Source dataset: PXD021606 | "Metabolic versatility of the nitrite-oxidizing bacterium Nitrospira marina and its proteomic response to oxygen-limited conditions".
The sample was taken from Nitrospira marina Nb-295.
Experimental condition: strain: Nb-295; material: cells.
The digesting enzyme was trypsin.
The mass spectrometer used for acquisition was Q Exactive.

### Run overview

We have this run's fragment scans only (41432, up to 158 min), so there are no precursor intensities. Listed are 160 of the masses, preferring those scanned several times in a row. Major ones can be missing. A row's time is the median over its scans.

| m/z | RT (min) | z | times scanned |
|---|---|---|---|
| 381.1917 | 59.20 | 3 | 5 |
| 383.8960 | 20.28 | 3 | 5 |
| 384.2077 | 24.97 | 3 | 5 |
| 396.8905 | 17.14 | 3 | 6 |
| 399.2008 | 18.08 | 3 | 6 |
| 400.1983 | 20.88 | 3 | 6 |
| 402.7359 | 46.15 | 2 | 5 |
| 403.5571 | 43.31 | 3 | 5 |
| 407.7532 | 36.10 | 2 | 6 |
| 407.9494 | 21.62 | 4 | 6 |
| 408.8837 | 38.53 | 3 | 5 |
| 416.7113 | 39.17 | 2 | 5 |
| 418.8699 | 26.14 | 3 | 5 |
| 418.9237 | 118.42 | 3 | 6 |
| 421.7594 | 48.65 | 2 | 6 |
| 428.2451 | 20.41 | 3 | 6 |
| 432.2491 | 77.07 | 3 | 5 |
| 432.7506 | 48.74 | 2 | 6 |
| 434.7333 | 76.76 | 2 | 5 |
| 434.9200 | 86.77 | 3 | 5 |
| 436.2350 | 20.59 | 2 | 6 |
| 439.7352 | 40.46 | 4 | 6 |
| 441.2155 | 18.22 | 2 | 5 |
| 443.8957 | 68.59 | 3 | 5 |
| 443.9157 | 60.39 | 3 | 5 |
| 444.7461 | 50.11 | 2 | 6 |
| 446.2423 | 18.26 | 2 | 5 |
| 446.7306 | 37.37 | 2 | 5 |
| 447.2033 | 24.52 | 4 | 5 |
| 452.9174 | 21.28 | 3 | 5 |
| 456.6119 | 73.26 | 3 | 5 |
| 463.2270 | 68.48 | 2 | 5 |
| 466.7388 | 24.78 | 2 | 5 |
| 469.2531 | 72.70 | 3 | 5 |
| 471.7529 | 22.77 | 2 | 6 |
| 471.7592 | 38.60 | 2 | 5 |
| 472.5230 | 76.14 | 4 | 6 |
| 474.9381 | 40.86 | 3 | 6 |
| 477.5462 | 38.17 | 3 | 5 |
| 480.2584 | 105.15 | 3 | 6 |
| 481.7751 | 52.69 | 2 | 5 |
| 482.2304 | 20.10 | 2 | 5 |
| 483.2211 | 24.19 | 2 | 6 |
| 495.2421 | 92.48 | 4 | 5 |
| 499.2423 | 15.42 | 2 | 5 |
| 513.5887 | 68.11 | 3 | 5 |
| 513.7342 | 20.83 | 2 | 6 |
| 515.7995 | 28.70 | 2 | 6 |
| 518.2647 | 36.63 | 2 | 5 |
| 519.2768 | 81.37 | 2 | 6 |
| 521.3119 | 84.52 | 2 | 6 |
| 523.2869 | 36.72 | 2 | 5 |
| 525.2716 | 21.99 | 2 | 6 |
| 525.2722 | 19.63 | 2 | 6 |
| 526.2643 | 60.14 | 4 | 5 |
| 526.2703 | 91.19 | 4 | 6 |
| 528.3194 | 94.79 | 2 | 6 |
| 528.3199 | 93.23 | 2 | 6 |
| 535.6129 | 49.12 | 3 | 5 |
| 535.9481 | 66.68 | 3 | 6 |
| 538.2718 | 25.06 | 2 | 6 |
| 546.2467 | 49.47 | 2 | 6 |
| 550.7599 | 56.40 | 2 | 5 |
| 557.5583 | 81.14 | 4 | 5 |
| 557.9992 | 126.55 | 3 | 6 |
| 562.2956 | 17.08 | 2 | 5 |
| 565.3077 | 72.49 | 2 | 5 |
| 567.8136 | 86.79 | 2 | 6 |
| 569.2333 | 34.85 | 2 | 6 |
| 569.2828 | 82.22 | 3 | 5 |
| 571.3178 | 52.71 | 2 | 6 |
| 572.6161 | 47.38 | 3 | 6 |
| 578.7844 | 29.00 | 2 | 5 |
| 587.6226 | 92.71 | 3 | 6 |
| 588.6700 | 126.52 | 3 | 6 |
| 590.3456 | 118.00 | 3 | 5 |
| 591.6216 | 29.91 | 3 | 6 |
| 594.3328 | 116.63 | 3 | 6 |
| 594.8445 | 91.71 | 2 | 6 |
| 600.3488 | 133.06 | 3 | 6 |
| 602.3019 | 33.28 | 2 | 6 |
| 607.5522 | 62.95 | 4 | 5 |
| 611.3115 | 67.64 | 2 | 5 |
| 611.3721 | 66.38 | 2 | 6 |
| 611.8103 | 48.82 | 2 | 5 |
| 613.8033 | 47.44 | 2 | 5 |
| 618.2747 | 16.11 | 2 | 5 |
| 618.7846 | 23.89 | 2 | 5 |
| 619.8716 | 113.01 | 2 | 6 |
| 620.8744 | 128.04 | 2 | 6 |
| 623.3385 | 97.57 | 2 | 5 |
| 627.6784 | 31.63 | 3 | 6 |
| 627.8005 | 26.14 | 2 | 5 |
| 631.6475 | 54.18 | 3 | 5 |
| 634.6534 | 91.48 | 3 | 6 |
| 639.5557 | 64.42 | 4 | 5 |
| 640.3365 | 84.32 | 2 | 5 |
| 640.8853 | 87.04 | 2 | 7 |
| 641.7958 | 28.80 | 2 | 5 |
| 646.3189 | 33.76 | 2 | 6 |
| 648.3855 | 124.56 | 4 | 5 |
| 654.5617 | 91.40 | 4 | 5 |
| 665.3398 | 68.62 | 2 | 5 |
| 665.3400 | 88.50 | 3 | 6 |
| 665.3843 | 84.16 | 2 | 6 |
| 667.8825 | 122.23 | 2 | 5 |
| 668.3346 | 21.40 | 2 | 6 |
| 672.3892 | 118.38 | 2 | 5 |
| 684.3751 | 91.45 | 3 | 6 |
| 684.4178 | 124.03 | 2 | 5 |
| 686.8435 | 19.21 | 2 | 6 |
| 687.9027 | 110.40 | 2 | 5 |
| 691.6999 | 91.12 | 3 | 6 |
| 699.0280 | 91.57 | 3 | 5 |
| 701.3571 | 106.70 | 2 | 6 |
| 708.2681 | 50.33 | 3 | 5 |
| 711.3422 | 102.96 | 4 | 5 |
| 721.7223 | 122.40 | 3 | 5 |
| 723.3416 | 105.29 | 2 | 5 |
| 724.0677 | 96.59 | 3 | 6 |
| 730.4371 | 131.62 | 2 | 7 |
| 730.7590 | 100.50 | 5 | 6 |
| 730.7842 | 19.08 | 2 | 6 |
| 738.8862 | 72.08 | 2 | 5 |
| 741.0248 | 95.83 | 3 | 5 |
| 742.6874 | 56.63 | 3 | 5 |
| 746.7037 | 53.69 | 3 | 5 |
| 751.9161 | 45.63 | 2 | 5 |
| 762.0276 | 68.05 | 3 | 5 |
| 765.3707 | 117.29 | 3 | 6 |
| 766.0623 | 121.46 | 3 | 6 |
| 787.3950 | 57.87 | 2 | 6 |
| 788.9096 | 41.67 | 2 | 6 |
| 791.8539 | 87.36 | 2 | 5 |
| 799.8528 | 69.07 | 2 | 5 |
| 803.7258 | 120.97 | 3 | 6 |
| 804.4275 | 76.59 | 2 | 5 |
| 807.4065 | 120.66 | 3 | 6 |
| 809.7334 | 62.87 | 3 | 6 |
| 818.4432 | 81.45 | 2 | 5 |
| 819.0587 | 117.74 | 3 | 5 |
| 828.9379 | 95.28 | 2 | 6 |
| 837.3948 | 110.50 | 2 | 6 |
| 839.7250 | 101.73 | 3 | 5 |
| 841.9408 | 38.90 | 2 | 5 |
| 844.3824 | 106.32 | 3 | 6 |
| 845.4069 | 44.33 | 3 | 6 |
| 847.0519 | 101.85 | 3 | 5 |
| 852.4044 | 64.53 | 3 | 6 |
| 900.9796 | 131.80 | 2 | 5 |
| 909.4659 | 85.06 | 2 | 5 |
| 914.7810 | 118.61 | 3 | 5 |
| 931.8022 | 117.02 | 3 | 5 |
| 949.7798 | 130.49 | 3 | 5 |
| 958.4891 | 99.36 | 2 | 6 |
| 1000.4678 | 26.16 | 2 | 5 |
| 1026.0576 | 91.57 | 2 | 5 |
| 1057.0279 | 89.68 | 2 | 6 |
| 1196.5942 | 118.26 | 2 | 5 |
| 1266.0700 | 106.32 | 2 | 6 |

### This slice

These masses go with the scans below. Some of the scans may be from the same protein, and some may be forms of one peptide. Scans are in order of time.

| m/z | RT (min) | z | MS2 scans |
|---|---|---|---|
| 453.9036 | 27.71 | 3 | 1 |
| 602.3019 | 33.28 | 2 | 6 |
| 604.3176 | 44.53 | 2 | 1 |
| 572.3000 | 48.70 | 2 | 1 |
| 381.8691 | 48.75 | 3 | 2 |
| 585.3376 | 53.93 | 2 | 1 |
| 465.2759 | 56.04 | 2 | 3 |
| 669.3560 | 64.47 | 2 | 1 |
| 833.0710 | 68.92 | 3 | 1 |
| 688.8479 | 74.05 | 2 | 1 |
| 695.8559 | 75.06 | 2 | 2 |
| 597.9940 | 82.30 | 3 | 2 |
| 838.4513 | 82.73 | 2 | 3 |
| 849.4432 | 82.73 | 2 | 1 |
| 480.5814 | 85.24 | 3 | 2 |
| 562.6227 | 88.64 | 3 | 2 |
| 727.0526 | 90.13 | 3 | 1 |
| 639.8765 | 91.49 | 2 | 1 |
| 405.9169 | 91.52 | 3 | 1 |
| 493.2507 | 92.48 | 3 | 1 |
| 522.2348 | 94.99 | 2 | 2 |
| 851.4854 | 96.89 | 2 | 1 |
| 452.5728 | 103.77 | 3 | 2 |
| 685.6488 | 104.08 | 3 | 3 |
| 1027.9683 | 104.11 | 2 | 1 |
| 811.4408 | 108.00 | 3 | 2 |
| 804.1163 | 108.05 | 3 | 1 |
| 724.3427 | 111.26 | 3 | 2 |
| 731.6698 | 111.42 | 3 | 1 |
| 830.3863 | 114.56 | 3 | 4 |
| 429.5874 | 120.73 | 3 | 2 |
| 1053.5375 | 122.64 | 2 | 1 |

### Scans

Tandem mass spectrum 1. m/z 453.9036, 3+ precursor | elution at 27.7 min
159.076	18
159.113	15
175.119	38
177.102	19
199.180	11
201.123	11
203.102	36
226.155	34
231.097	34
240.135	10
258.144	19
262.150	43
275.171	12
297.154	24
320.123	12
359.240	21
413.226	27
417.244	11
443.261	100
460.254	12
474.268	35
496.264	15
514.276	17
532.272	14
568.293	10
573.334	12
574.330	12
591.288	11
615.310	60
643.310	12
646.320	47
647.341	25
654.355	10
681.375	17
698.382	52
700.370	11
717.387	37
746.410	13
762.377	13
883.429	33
Fragment matches:
| m/z | ion |
|---|---|
| 175.119 | y1 +R |
| 359.240 | y3 +LA |
| 474.268 | y4 +D |
| 573.334 | y5 +V |
| 717.387 | y7 +GS |
| 413.226 | b4 |
| 514.276 | b5 +T |
| 643.310 | b6 +E |
| 700.370 | y7-NH3 |
| 496.264 | b5-H2O |
Match: RAGQTEGSVDLAR, near certain, 99%

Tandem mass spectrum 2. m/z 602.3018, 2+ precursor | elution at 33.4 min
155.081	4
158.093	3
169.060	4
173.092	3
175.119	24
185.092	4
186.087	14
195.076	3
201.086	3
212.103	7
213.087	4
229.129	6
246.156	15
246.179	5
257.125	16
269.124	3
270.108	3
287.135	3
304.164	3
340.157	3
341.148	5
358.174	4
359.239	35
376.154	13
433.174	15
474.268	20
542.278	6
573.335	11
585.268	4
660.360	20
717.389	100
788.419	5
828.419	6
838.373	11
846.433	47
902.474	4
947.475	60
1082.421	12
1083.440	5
Relative to scan 1, the neutral mass is about 156.10 Da lighter. The peaks in common include that scan's y1, y3, y4, y5 and y7. Shifted by that mass: that scan's b4 to 257.125 (b3 here), b5 to 358.174 (b4 here).
Fragment matches:
| m/z | ion |
|---|---|
| 175.119 | y1 +R |
| 246.156 | y2 +A |
| 359.239 | y3 +L |
| 474.268 | y4 +D |
| 573.335 | y5 +V |
| 660.360 | y6 +S |
| 717.389 | y7 +G |
| 846.433 | y8 +E |
| 947.475 | y9 +T |
| 257.125 | b3 +AGQ |
| 358.174 | b4 +T |
| 158.093 | y1-NH3 |
| 828.419 | y8-H2O |
| 340.157 | b4-H2O |
| 341.148 | b4-NH3 |
| 229.129 | a3 |
| 186.087 | internal GQ |
| 269.124 | internal GQT-H2O |
| 287.135 | internal GQT |
Match: AGQTEGSVDLAR, near certain, 99%

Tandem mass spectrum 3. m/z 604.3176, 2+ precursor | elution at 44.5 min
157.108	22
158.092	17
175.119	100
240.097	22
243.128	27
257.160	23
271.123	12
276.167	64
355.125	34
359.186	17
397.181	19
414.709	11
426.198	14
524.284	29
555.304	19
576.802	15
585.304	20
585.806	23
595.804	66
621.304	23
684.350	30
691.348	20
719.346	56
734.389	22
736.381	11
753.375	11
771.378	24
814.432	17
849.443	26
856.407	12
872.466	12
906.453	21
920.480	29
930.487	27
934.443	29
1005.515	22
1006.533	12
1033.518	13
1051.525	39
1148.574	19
Fragment matches:
| m/z | ion |
|---|---|
| 175.119 | y1 +R |
| 524.284 | y4 +SYV |
| 849.443 | y7 +PVE |
| 920.480 | y8 +A |
| 1051.525 | y9 +M |
| 359.186 | b3 +RMA |
| 555.304 | b5 +PV |
| 684.350 | b6 +E |
| 771.378 | b7 +S |
| 934.443 | b8 +Y |
| 1033.518 | b9 +V |
| 157.108 | y1-H2O |
| 158.092 | y1-NH3 |
| 257.160 | y2-NH3 |
| 734.389 | y6-H2O |
| 271.123 | b2-NH3 |
| 753.375 | b7-H2O |
| 906.453 | a8 |
| 1005.515 | a9 |
| 595.804 | precursor-NH3 2+ |
Match: RMAPVESYVR, near certain, 99%

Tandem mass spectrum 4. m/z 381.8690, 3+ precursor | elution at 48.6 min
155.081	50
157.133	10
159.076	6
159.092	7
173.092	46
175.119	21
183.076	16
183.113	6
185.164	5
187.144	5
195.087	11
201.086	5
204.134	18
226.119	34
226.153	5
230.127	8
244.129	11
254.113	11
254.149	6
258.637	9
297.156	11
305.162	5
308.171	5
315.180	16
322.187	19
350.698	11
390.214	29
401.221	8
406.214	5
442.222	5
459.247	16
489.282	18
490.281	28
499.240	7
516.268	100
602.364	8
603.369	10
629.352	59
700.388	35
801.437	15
Fragment matches:
| m/z | ion |
|---|---|
| 175.119 | y1 +R |
| 322.187 | y2 +F |
| 459.247 | y3 +H |
| 230.127 | y3 2+ |
| 516.268 | y4 +G |
| 258.637 | y4 2+ |
| 629.352 | y5 +L |
| 315.180 | y5 2+ |
| 700.388 | y6 +A |
| 350.698 | y6 2+ |
| 801.437 | y7 +T |
| 401.221 | y7 2+ |
| 201.086 | b2 +EA |
| 305.162 | y2-NH3 |
| 442.222 | y3-NH3 |
| 499.240 | y4-NH3 |
| 183.076 | b2-H2O |
| 254.113 | b3-H2O |
| 173.092 | a2 |
| 244.129 | a3 |
| 195.087 | internal GH |
| 308.171 | internal LGH |
Match: EAAATALGHFR, near certain, 99%

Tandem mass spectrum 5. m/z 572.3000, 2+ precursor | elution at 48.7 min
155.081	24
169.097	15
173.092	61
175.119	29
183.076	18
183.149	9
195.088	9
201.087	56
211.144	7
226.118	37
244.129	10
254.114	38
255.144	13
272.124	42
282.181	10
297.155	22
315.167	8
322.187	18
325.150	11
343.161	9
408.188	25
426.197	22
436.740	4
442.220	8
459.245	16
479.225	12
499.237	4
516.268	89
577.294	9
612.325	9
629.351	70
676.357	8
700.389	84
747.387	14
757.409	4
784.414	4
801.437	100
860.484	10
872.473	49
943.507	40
The same neutral mass as scan 4, at another charge and at about the same time. Shared peaks include that scan's b2, y1, y2, y3, y4, y5, y6 and y7.
Fragment matches:
| m/z | ion |
|---|---|
| 175.119 | y1 +R |
| 322.187 | y2 +F |
| 459.245 | y3 +H |
| 516.268 | y4 +G |
| 629.351 | y5 +L |
| 700.389 | y6 +A |
| 801.437 | y7 +T |
| 872.473 | y8 +A |
| 436.740 | y8 2+ |
| 943.507 | y9 +A |
| 201.087 | b2 +EA |
| 272.124 | b3 +A |
| 343.161 | b4 +A |
| 442.220 | y3-NH3 |
| 499.237 | y4-NH3 |
| 612.325 | y5-NH3 |
| 784.414 | y7-NH3 |
| 183.076 | b2-H2O |
| 254.114 | b3-H2O |
| 325.150 | b4-H2O |
| 426.197 | b5-H2O |
| 173.092 | a2 |
| 244.129 | a3 |
| 315.167 | a4 |
| 195.088 | internal GH |
Match: EAAATALGHFR, near certain, 99%

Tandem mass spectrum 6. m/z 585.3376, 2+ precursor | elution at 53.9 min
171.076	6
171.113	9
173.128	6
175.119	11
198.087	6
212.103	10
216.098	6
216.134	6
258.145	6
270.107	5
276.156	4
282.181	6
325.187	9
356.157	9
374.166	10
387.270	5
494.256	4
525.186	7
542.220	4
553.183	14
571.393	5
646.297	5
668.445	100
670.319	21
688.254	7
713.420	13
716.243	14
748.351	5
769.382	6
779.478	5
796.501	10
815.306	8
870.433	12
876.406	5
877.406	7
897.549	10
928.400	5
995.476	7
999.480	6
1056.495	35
Fragment matches:
| m/z | ion |
|---|---|
| 175.119 | y1 +R |
| 387.270 | y3 +VL |
| 571.393 | y5 +AL |
| 668.445 | y6 +P |
| 796.501 | y7 +Q |
| 897.549 | y8 +T |
| 374.166 | b4 |
| 670.319 | b7 +QPA |
| 779.478 | y7-NH3 |
| 356.157 | b4-H2O |
| 198.087 | internal NT-H2O |
| 216.098 | internal NT |
| 282.181 | internal PAL |
Match: ASNTQPALVLR, near certain, 99%

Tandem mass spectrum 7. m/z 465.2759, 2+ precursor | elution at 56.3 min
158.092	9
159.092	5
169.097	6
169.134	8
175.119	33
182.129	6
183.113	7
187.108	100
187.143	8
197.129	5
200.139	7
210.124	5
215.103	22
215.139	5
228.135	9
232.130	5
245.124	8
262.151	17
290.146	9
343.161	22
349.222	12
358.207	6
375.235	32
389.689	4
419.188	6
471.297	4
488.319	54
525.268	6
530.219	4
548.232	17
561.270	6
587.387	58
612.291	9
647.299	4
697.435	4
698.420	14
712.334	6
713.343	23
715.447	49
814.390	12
Fragment matches:
| m/z | ion |
|---|---|
| 175.119 | y1 +R |
| 262.151 | y2 +S |
| 375.235 | y3 +L |
| 488.319 | y4 +I |
| 587.387 | y5 +V |
| 715.447 | y6 +Q |
| 215.103 | b2 +DV |
| 343.161 | b3 +Q |
| 158.092 | y1-NH3 |
| 245.124 | y2-NH3 |
| 358.207 | y3-NH3 |
| 471.297 | y4-NH3 |
| 697.435 | y6-H2O |
| 698.420 | y6-NH3 |
| 349.222 | y6-H2O 2+ |
| 187.108 | a2 |
| 200.139 | internal VQ-CO |
| 228.135 | internal VQ |
Match: DVQVILSR, near certain, 99%

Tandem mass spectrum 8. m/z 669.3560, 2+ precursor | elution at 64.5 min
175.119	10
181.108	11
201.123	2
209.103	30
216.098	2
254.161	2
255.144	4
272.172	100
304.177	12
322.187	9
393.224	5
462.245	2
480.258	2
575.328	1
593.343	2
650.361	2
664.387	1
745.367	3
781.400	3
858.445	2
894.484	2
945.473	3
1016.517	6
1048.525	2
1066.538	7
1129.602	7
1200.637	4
Fragment matches:
| m/z | ion |
|---|---|
| 175.119 | y1 +R |
| 272.172 | y2 +P |
| 745.367 | y7 |
| 858.445 | y8 +L |
| 945.473 | y9 +S |
| 1016.517 | y10 +A |
| 1129.602 | y11 +I |
| 1200.637 | y12 +A |
| 209.103 | b2 +HA |
| 322.187 | b3 +I |
| 393.224 | b4 +A |
| 480.258 | b5 +S |
| 593.343 | b6 +L |
| 650.361 | b7 +G |
| 781.400 | b8 +M |
| 894.484 | b9 +I |
| 1066.538 | b11 +GD |
| 254.161 | y2-H2O |
| 255.144 | y2-NH3 |
| 304.177 | b3-H2O |
| 462.245 | b5-H2O |
| 575.328 | b6-H2O |
| 1048.525 | b11-H2O |
| 181.108 | a2 |
| 201.123 | internal SL |
Match: HAIASLGMIGDPR, near certain, 99%

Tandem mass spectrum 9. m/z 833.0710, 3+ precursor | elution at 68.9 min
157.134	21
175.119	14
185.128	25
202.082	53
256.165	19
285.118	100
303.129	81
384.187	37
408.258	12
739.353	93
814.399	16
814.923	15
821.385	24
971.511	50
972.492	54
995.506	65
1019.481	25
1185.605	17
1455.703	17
Fragment matches: none made
Match: no reliable match

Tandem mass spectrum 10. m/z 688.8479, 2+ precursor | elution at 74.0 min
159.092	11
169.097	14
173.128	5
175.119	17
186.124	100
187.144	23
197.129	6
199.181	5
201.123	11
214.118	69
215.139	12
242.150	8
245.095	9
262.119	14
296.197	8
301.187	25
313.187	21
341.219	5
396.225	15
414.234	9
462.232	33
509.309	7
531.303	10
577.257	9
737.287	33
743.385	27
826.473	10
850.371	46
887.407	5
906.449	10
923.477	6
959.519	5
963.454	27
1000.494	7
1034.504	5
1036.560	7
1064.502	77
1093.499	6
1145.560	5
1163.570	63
Fragment matches:
| m/z | ion |
|---|---|
| 175.119 | y1 +R |
| 462.232 | y4 +TGE |
| 577.257 | y5 +D |
| 737.287 | y6 +C(+57.02) |
| 850.371 | y7 +L |
| 963.454 | y8 +I |
| 1064.502 | y9 +T |
| 1163.570 | y10 +V |
| 214.118 | b2 +NV |
| 313.187 | b3 +V |
| 414.234 | b4 +T |
| 1145.560 | y10-H2O |
| 396.225 | b4-H2O |
| 509.309 | b5-H2O |
| 186.124 | a2 |
| 173.128 | internal VT-CO |
| 187.144 | internal TI-CO |
| 197.129 | internal TI-H2O |
| 201.123 | internal VT |
| 215.139 | internal TI |
Match: NVVTILC(+57.02)DTGER, near certain, 99%

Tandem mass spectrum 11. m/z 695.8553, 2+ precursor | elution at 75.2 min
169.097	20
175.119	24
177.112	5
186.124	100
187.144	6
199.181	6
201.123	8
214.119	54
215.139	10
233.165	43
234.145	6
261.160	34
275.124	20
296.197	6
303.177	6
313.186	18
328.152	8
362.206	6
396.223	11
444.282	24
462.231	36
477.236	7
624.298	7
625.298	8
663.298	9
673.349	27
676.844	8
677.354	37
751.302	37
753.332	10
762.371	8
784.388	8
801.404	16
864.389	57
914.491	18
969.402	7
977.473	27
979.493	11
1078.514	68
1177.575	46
Fragment matches: none made
Match: unknown

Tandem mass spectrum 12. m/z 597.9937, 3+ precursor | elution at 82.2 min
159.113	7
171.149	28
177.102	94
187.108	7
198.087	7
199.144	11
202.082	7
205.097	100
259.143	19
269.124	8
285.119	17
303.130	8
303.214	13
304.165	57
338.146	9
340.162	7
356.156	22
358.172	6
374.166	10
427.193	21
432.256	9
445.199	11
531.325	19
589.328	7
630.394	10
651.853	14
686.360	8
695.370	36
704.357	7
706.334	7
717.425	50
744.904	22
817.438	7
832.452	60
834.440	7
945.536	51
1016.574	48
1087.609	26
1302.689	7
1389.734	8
Fragment matches:
| m/z | ion |
|---|---|
| 303.214 | y2 +RK |
| 432.256 | y3 +E |
| 531.325 | y4 +V |
| 630.394 | y5 +V |
| 717.425 | y6 +S |
| 832.452 | y7 +D |
| 945.536 | y8 +L |
| 1016.574 | y9 +A |
| 1087.609 | y10 +A |
| 1302.689 | y13 +GGT |
| 651.853 | y13 2+ |
| 1389.734 | y14 +S |
| 695.370 | y14 2+ |
| 744.904 | y15 2+ +V |
| 205.097 | b2 +GF |
| 304.165 | b3 +V |
| 686.360 | y14-H2O 2+ |
| 177.102 | a2 |
| 159.113 | internal VS-CO |
| 171.149 | internal VV-CO |
| 187.108 | internal VS |
| 199.144 | internal VV |
| 202.082 | internal SGG |
| 303.130 | internal SGGT |
Match: GFVVSGGTAALDSVVERK, near certain, 99%

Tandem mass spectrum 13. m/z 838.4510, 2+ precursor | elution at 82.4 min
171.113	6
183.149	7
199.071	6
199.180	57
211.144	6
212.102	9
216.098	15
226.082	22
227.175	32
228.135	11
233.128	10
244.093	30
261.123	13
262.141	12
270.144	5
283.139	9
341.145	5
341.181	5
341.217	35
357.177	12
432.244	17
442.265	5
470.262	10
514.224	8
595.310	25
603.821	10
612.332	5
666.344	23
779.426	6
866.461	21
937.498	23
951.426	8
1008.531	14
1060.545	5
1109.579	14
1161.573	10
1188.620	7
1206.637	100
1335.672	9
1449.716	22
Fragment matches:
| m/z | ion |
|---|---|
| 262.141 | y2 +DK |
| 432.244 | y4 +GL |
| 595.310 | y5 +Y |
| 666.344 | y6 +A |
| 779.426 | y7 +L |
| 866.461 | y8 +S |
| 937.498 | y9 +A |
| 1008.531 | y10 +A |
| 1109.579 | y11 +T |
| 1206.637 | y12 +P |
| 603.821 | y12 2+ |
| 1335.672 | y13 +E |
| 1449.716 | y14 +N |
| 227.175 | b2 +II |
| 341.217 | b3 +N |
| 470.262 | b4 +E |
| 1188.620 | y12-H2O |
| 199.180 | a2 |
| 442.265 | a4 |
| 171.113 | internal GL |
| 216.098 | internal NE-CO |
| 226.082 | internal NE-H2O |
| 228.135 | internal IN |
| 244.093 | internal NE |
| 270.144 | internal PTA |
| 341.145 | internal NEP |
| 341.181 | internal PTAA |
| 357.177 | internal INE |
Match: IINEPTAASLAYGLDK, near certain, 99%

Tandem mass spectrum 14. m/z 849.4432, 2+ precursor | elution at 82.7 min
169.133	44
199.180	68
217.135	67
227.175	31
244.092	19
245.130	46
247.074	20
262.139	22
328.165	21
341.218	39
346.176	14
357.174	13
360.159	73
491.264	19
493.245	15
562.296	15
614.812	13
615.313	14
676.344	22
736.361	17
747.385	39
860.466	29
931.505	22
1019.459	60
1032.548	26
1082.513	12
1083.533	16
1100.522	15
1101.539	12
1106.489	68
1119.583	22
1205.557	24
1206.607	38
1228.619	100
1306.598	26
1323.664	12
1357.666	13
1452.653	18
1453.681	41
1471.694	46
Fragment matches: none made
Match: none found

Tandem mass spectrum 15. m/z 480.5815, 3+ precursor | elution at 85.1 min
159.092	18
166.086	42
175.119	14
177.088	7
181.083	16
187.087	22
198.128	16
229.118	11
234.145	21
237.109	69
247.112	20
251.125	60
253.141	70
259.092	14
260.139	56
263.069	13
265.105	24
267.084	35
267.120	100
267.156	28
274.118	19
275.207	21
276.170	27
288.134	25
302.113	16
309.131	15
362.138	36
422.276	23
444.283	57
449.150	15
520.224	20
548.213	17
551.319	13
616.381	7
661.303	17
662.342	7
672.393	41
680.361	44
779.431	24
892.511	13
Fragment matches: none made
Match: not identified

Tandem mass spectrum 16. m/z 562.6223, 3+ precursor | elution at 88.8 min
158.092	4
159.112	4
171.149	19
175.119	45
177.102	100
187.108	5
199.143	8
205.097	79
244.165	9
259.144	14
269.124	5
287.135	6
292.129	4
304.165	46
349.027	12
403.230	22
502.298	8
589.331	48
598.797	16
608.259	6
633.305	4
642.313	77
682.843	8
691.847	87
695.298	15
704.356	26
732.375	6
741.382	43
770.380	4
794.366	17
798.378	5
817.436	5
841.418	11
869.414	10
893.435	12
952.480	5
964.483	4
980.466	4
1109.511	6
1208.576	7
Fragment matches: none made
Match: unassigned

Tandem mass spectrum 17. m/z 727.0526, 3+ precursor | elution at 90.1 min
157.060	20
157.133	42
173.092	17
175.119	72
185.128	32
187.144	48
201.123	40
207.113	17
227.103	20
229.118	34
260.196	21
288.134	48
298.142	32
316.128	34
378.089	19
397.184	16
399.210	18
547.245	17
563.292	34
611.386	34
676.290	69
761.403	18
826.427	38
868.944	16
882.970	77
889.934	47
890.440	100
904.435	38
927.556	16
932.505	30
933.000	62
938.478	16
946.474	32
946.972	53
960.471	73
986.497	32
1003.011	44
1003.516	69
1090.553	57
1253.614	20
Fragment matches:
| m/z | ion |
|---|---|
| 260.196 | y2 +LK |
| 187.144 | y3 2+ +L |
| 826.427 | y14 2+ |
| 882.970 | y15 2+ +L |
| 932.505 | y16 2+ +V |
| 316.128 | b2 +EW |
| 960.471 | b16 2+ |
| 397.184 | b3-H2O |
| 288.134 | a2 |
| 933.000 | y16 2+ isotope |
Match: EWVLENQANRPVYNALLK with a sodium ion in place of a proton (+21.982 Da); the site is not settled, toss-up, 40%

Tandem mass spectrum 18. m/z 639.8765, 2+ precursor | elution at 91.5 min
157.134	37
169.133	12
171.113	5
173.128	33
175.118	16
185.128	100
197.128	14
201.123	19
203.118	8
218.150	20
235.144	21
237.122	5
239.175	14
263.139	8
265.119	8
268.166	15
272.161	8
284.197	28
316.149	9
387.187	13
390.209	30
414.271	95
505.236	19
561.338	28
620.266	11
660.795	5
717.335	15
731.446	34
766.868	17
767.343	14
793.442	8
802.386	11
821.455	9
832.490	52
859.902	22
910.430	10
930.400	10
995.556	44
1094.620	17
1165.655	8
Fragment matches:
| m/z | ion |
|---|---|
| 218.150 | y2 +AK |
| 414.271 | y4 +PV |
| 561.338 | y5 +F |
| 731.446 | y7 +GI |
| 832.490 | y8 +T |
| 995.556 | y9 +Y |
| 1094.620 | y10 +V |
| 1165.655 | y11 +A |
| 185.128 | b2 +IA |
| 284.197 | b3 +V |
| 201.123 | y2-NH3 |
| 157.134 | a2 |
| 169.133 | internal PV-CO |
| 171.113 | internal AV |
| 197.128 | internal PV |
| 235.144 | internal VY-CO |
| 237.122 | internal YT-CO |
| 263.139 | internal VY |
| 265.119 | internal YT |
| 268.166 | internal PVA |
| 272.161 | internal TGI |
Match: IAVYTGIFPVAK, near certain, 99%

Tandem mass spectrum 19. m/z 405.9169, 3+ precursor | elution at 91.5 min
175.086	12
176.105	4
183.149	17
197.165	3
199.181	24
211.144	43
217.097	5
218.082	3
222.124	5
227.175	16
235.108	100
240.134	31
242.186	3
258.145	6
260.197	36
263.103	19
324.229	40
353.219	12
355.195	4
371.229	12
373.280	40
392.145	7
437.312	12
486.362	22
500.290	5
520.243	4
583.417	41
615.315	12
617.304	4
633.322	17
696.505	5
Fragment matches:
| m/z | ion |
|---|---|
| 260.197 | y2 +IK |
| 373.280 | y3 +L |
| 486.362 | y4 +L |
| 583.417 | y5 +P |
| 696.505 | y6 +L |
| 263.103 | b2 +DF |
| 392.145 | b3 +E |
| 520.243 | b4 +K |
| 633.322 | b5 +L |
| 242.186 | y2-H2O |
| 615.315 | b5-H2O |
| 235.108 | a2 |
| 183.149 | internal LP-CO |
| 199.181 | internal LL-CO |
| 211.144 | internal LP |
| 227.175 | internal LL |
| 240.134 | internal EK-H2O |
| 258.145 | internal EK |
| 324.229 | internal LPL |
| 353.219 | internal EKL-H2O |
| 371.229 | internal EKL |
| 437.312 | internal LPLL |
Match: DFEKLPLLIK, near certain, 99%

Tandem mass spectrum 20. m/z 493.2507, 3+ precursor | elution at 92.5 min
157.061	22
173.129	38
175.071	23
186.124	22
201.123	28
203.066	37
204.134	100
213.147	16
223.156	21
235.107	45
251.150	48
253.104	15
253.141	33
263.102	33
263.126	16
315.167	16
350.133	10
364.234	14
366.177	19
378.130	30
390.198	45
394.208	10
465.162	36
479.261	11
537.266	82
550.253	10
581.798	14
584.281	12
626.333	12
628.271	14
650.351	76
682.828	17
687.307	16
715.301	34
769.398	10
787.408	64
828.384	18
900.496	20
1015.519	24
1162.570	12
Fragment matches: none made
Match: not identified

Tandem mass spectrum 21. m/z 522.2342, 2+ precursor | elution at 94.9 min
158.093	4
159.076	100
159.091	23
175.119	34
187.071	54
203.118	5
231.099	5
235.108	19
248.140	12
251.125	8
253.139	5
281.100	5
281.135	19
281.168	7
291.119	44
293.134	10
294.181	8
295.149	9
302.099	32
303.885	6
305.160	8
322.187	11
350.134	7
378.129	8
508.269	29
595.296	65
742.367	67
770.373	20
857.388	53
Fragment matches:
| m/z | ion |
|---|---|
| 175.119 | y1 +R |
| 322.187 | y2 +F |
| 508.269 | y3 +W |
| 595.296 | y4 +S |
| 742.367 | y5 +F |
| 857.388 | y6 +D |
| 187.071 | b2 +DA |
| 302.099 | b3 +D |
| 158.093 | y1-NH3 |
| 305.160 | y2-NH3 |
| 159.076 | a2 |
| 235.108 | internal FS |
| 350.134 | internal DFS |
| 159.091 | imm. W |
Match: DADFSWFR, near certain, 99%

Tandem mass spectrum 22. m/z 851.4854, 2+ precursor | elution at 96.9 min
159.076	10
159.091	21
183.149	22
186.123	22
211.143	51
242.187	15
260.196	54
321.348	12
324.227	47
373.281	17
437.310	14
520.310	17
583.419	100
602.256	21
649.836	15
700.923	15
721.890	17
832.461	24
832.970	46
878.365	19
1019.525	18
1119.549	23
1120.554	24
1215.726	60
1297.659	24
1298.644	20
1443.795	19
Relative to scan 19, this peptide measures about 486.23 Da heavier. Recurring here: scan 19's y2, y3 and y5. Shifted by that mass: scan 19's b3 to 878.365 (b7 here), b5 to 1119.549 (b9 here).
Fragment matches:
| m/z | ion |
|---|---|
| 260.196 | y2 +IK |
| 373.281 | y3 +L |
| 583.419 | y5 +PL |
| 1215.726 | y10 |
| 700.923 | y12 2+ +GK |
| 602.256 | b5 |
| 878.365 | b7 +FE |
| 1119.549 | b9 +KL |
| 721.890 | b12 2+ +PLL |
| 242.187 | y2-H2O |
| 183.149 | internal LP-CO |
| 186.123 | internal GK |
| 211.143 | internal LP |
| 324.227 | internal LPL |
| 437.310 | internal LPLL |
| 159.091 | imm. W |
| 1120.554 | b9 isotope |
Match: WDGKDFEKLPLLIK, near certain, 99%

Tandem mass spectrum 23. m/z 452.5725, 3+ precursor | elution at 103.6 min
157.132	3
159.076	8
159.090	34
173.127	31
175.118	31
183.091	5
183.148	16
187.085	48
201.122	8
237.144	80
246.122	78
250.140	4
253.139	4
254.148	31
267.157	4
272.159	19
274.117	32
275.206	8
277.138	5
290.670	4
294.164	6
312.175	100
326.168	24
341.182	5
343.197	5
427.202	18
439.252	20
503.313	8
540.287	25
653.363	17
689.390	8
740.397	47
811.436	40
Fragment matches:
| m/z | ion |
|---|---|
| 175.118 | y1 +R |
| 312.175 | y2 +H |
| 427.202 | y3 +D |
| 540.287 | y4 +L |
| 653.363 | y5 +L |
| 740.397 | y6 +S |
| 811.436 | y7 +A |
| 274.117 | b2 +SW |
| 294.164 | y2-H2O |
| 246.122 | a2 |
| 159.076 | internal AS |
| 173.127 | internal SL-CO |
| 201.122 | internal SL |
| 254.148 | internal ASL-H2O |
| 272.159 | internal ASL |
| 343.197 | internal ASLA |
| 159.090 | imm. W |
Match: SWASLASLLDHR, very likely, 90%

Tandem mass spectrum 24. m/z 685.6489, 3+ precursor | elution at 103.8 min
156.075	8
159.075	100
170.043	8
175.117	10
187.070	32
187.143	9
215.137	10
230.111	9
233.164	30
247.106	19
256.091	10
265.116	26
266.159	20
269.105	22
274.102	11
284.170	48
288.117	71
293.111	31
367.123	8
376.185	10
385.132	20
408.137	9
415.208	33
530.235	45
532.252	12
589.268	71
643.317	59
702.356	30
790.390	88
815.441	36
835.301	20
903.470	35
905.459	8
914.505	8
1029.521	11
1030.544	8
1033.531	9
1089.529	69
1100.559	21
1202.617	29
Fragment matches:
| m/z | ion |
|---|---|
| 284.170 | y2 +HK |
| 415.208 | y3 +M |
| 530.235 | y4 +D |
| 643.317 | y5 +L |
| 790.390 | y6 +F |
| 903.470 | y7 +I |
| 1089.529 | y9 +GE |
| 1202.617 | y10 +L |
| 159.075 | b2 +TG |
| 288.117 | b3 +E |
| 266.159 | y2-H2O |
| 835.301 | b8-H2O |
| 187.070 | internal GE |
| 187.143 | internal TL-CO |
| 215.137 | internal TL |
| 256.091 | internal DGT-H2O |
| 265.116 | internal EY-CO |
| 269.105 | internal MH |
| 274.102 | internal DGT |
| 293.111 | internal EY |
| 376.185 | internal FLD |
| 408.137 | internal YED |
Match: TGEYEDGTLGEIFLDMHK, very likely, 90%

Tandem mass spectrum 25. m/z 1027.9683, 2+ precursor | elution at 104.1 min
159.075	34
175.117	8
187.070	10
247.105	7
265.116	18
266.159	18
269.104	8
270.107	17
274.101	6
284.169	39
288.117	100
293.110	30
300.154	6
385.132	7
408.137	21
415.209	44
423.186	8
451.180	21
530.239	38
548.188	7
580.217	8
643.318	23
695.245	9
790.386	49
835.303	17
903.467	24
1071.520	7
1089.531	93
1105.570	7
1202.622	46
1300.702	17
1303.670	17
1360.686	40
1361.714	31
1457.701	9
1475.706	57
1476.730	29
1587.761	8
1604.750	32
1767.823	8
The same neutral mass as scan 24, in a different charge state and at about the same time. Shared peaks include scan 24's y2, y3, y4, y5, y6, y7, y9 and y10.
Fragment matches:
| m/z | ion |
|---|---|
| 284.169 | y2 +HK |
| 415.209 | y3 +M |
| 530.239 | y4 +D |
| 643.318 | y5 +L |
| 790.386 | y6 +F |
| 903.467 | y7 +I |
| 1089.531 | y9 +GE |
| 1202.622 | y10 +L |
| 1303.670 | y11 +T |
| 1360.686 | y12 +G |
| 1475.706 | y13 +D |
| 1604.750 | y14 +E |
| 1767.823 | y15 +Y |
| 159.075 | b2 +TG |
| 288.117 | b3 +E |
| 451.180 | b4 +Y |
| 580.217 | b5 +E |
| 695.245 | b6 +D |
| 266.159 | y2-H2O |
| 1071.520 | y9-H2O |
| 1457.701 | y13-H2O |
| 270.107 | b3-H2O |
| 835.303 | b8-H2O |
| 423.186 | a4 |
| 187.070 | internal GE |
| 265.116 | internal EY-CO |
| 269.104 | internal MH |
| 274.101 | internal DGT |
| 293.110 | internal EY |
| 300.154 | internal LGE |
| 408.137 | internal YED |
Match: TGEYEDGTLGEIFLDMHK, very likely, 90%

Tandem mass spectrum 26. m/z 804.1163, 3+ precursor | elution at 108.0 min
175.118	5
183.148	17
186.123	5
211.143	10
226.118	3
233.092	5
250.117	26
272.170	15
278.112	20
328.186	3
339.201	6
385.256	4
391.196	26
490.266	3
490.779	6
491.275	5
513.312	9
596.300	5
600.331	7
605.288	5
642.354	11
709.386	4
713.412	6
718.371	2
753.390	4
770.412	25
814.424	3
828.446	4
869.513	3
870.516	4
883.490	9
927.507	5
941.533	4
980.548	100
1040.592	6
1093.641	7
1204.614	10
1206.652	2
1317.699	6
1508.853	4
Fragment matches:
| m/z | ion |
|---|---|
| 175.118 | y1 +R |
| 272.170 | y2 +P |
| 385.256 | y3 +I |
| 513.312 | y4 +Q |
| 642.354 | y5 +E |
| 770.412 | y6 +Q |
| 883.490 | y7 +I |
| 980.548 | y8 +P |
| 490.779 | y8 2+ |
| 1093.641 | y9 +L |
| 278.112 | b2 +NY |
| 391.196 | b3 +L |
| 490.266 | b4 +V |
| 605.288 | b5 +D |
| 718.371 | b6 +L |
| 1204.614 | b11 |
| 1317.699 | b12 +I |
| 753.390 | y6-NH3 |
| 250.117 | a2 |
| 183.148 | internal LP-CO |
| 186.123 | internal GK |
| 211.143 | internal LP |
| 328.186 | internal LVD |
| 339.201 | internal PIQ |
| 596.300 | internal PIQEQ |
| 709.386 | internal PIQEQI |
Match: NYLVDLGKTEAILPIQEQIPR, near certain, 99%

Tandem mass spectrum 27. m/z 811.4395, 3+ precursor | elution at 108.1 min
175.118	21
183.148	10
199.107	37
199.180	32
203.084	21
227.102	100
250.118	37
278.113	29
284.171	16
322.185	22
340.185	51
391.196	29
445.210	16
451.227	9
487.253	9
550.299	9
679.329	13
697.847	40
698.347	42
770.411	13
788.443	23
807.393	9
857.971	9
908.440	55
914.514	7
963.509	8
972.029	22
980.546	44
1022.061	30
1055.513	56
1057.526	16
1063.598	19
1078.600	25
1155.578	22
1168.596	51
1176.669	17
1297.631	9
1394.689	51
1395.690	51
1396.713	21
Fragment matches:
| m/z | ion |
|---|---|
| 175.118 | y1 +R |
| 770.411 | y6 |
| 980.546 | y8 +PI |
| 857.971 | y15 2+ |
| 914.514 | y16 2+ +L |
| 972.029 | y17 2+ +D |
| 278.113 | b2 +NY |
| 391.196 | b3 +L |
| 250.118 | a2 |
Match: NYLVDLGKTEAILPIQEQIPR with a sodium ion in place of a proton (+21.982 Da); the site is not settled, toss-up, 40%

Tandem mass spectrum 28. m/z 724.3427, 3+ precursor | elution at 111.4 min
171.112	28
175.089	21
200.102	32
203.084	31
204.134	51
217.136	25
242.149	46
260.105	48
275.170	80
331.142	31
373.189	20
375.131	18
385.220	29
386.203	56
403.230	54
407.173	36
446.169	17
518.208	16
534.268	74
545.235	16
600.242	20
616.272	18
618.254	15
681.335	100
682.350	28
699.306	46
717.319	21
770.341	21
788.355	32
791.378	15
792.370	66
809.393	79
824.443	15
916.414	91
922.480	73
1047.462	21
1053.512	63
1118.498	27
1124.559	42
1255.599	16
Fragment matches:
| m/z | ion |
|---|---|
| 204.134 | y2 +GK |
| 275.170 | y3 +A |
| 403.230 | y4 +Q |
| 534.268 | y5 +M |
| 681.335 | y6 +F |
| 809.393 | y7 +Q |
| 922.480 | y8 +L |
| 1053.512 | y9 +M |
| 1124.559 | y10 +A |
| 1255.599 | y11 +M |
| 171.112 | b2 +VA |
| 545.235 | b5 +MQD |
| 616.272 | b6 +A |
| 717.319 | b7 +T |
| 788.355 | b8 +A |
| 916.414 | b9 +Q |
| 1047.462 | b10 +M |
| 1118.498 | b11 +A |
| 385.220 | y4-H2O |
| 386.203 | y4-NH3 |
| 792.370 | y7-NH3 |
| 699.306 | b7-H2O |
| 770.341 | b8-H2O |
| 175.089 | internal AM-CO |
| 200.102 | internal AQ |
| 203.084 | internal AM |
| 242.149 | internal LQ |
| 260.105 | internal MQ |
| 331.142 | internal AMQ |
| 373.189 | internal MLQ |
| 375.131 | internal MQD |
| 407.173 | internal QFM |
| 446.169 | internal AMQD |
Match: VAMQDATAQMAMLQFMQAGK, near certain, 99%

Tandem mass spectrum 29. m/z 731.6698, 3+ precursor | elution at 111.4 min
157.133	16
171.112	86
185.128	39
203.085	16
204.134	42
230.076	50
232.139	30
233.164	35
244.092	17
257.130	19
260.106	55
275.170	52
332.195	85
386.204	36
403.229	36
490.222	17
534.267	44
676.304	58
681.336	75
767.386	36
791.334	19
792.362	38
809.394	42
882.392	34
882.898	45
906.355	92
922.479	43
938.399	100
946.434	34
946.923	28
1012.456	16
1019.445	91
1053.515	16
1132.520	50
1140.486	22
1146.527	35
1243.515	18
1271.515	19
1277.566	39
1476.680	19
Fragment matches: none made
Match: not identified

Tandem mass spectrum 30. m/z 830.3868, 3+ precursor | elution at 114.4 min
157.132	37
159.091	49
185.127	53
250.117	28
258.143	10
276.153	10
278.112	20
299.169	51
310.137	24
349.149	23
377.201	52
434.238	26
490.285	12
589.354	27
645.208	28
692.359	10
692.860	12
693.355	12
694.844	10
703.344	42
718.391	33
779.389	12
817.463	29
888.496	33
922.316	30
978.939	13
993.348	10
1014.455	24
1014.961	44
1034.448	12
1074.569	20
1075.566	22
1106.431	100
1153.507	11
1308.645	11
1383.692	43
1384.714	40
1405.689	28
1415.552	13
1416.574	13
Fragment matches:
| m/z | ion |
|---|---|
| 276.153 | y2 +EK |
| 377.201 | y3 +T |
| 490.285 | y4 +L |
| 589.354 | y5 +V |
| 718.391 | y6 +E |
| 817.463 | y7 +V |
| 888.496 | y8 +A |
| 1074.569 | y9 +W |
| 1308.645 | y11 +PD(+21.98) |
| 1405.689 | y12 +P |
| 703.344 | y12 2+ |
| 978.939 | y17 2+ |
| 1014.455 | y18 2+ +A |
| 185.127 | b2 +LA |
| 299.169 | b3 +N |
| 1415.552 | b13 |
| 258.143 | y2-H2O |
| 694.844 | y12-NH3 2+ |
| 157.132 | a2 |
| 250.117 | internal NY-CO |
| 278.112 | internal NY |
| 310.137 | internal DPP |
| 349.149 | internal ANY |
| 159.091 | imm. W |
| 1014.961 | y18 2+ isotope |
| 1075.566 | y9 isotope |
Match: LANYAEYSGDPPDWAVEVLTEK, carrying a sodium ion in place of a proton (+21.982 Da) at an undetermined site, very likely, 90%

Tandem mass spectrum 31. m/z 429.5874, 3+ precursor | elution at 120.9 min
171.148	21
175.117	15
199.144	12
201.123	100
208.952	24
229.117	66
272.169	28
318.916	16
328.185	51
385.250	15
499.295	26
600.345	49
Fragment matches:
| m/z | ion |
|---|---|
| 175.117 | y1 +R |
| 272.169 | y2 +P |
| 385.250 | y3 +L |
| 499.295 | y4 +N |
| 600.345 | y5 +T |
| 229.117 | b2 +DL |
| 328.185 | b3 +V |
| 201.123 | a2 |
| 171.148 | internal VV-CO |
| 199.144 | internal VV |
Match: DLVVFLTNLPR, near certain, 99%

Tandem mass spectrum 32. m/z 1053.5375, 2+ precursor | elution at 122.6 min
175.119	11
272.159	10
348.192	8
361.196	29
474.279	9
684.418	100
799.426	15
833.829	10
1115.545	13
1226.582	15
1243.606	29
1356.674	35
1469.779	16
Fragment matches:
| m/z | ion |
|---|---|
| 175.119 | y1 +R |
| 361.196 | y2 +W |
| 474.279 | y3 +I |
| 684.418 | y5 +PI |
| 1115.545 | y9 |
| 1243.606 | y10 +Q |
| 1356.674 | y11 +L |
| 1469.779 | y12 +L |
| 272.159 | b3 +IAS |
| 1226.582 | y10-NH3 |
| 348.192 | internal SFL |
Match: IASMSFLLQNSDDPIIWR, near certain, 99%

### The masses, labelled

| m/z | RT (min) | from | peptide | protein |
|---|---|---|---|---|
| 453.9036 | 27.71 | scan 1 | RAGQTEGSVDLAR | ribBA |
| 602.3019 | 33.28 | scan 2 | AGQTEGSVDLAR | ribBA |
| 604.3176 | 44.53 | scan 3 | RMAPVESYVR | forC |
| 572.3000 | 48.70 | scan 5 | EAAATALGHFR | HEAT repeat domain-containing protein (A0ABM8QUN7) |
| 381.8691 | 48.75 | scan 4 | EAAATALGHFR | HEAT repeat domain-containing protein (A0ABM8QUN7) |
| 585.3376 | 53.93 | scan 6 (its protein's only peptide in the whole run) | ASNTQPALVLR | manB (rests on one peptide) |
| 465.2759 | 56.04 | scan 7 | DVQVILSR | nusA |
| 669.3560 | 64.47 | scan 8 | HAIASLGMIGDPR | HEAT repeat domain-containing protein (A0ABM8QUN7) |
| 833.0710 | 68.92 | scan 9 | unknown | - |
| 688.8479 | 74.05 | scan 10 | NVVTILC(+57.02)DTGER | cysK |
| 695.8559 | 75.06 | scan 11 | unknown | - |
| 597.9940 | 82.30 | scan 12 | GFVVSGGTAALDSVVERK | forC |
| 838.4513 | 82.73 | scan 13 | IINEPTAASLAYGLDK | dnaK |
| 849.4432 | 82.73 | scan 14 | unknown | - |
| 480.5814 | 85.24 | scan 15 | unknown | - |
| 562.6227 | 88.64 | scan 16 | unknown | - |
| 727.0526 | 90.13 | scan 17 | EWVLENQANRPVYNALLK and a sodium ion in place of a proton (+21.982 Da), position not fixed by the fragments (only a guess) | ilvC, if the peptide is right |
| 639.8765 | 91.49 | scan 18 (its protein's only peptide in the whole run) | IAVYTGIFPVAK | Peptidase (A0ABM8QEJ7) (rests on one peptide) |
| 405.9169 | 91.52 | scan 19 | DFEKLPLLIK | acnA |
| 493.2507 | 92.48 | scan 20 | unknown | - |
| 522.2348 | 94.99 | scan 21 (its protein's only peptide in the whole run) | DADFSWFR | Uncharacterized protein (A0A0K2GBG2) (rests on one peptide) |
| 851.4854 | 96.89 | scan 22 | WDGKDFEKLPLLIK | acnA |
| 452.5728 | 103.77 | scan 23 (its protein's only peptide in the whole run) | SWASLASLLDHR | ATPase (A0ABM8S0B2) (rests on one peptide) |
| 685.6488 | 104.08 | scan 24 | TGEYEDGTLGEIFLDMHK | a variant or close relative of nrdJ |
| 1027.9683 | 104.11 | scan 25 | TGEYEDGTLGEIFLDMHK | a variant or close relative of nrdJ |
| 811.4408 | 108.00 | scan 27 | NYLVDLGKTEAILPIQEQIPR with a sodium ion in place of a proton (+21.982 Da); the site is not settled (only a guess) | nusA, if the peptide is right |
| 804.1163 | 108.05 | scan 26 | NYLVDLGKTEAILPIQEQIPR | nusA |
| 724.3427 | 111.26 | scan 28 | VAMQDATAQMAMLQFMQAGK | acnA |
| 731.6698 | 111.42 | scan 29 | unknown | - |
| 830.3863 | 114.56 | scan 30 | LANYAEYSGDPPDWAVEVLTEK and a sodium ion in place of a proton (+21.982 Da), position not fixed by the fragments | aclB |
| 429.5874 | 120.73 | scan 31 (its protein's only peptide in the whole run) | DLVVFLTNLPR | CBS domain-containing protein (A0A0K2GB69) (rests on one peptide) |
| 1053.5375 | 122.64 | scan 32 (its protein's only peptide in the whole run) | IASMSFLLQNSDDPIIWR | Iron-sulfur cluster carrier protein (A0ABM8RE17) (rests on one peptide) |

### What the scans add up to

- Scans 1 and 2: 2 peptides of Riboflavin biosynthesis protein RibBA (ribBA, A0A0K2G9V5, Nitrospira moscoviensis). These scans cover residues 142-154 of its 402 residues.
- Scans 3 and 12: 2 peptides of 2-oxoglutarate:ferredoxin oxidoreductase, gamma subunit (forC, A0A0K2G856, Nitrospira moscoviensis). These scans cover residues 46-55 and 177-194 of its 239 residues.
- Scans 4, 5 and 8: 2 peptides of HEAT repeat domain-containing protein (NSPZN2_11467, A0ABM8QUN7, Nitrospira defluvii). These scans cover residues 277-289 and 323-333 of its 456 residues.
- Scans 7 and 26: 2 peptides of Transcription termination/antitermination protein NusA (nusA, A0A0K2GIS2, Nitrospira moscoviensis). These scans cover residues 149-169 and 191-198 of its 389 residues. Scan 27 may belong here too.
- Scans 19, 22 and 28: 3 peptides of Aconitate hydratase A (acnA, A0A0K2G845, Nitrospira moscoviensis). These scans cover residues 61-80 and 545-558 of its 748 residues.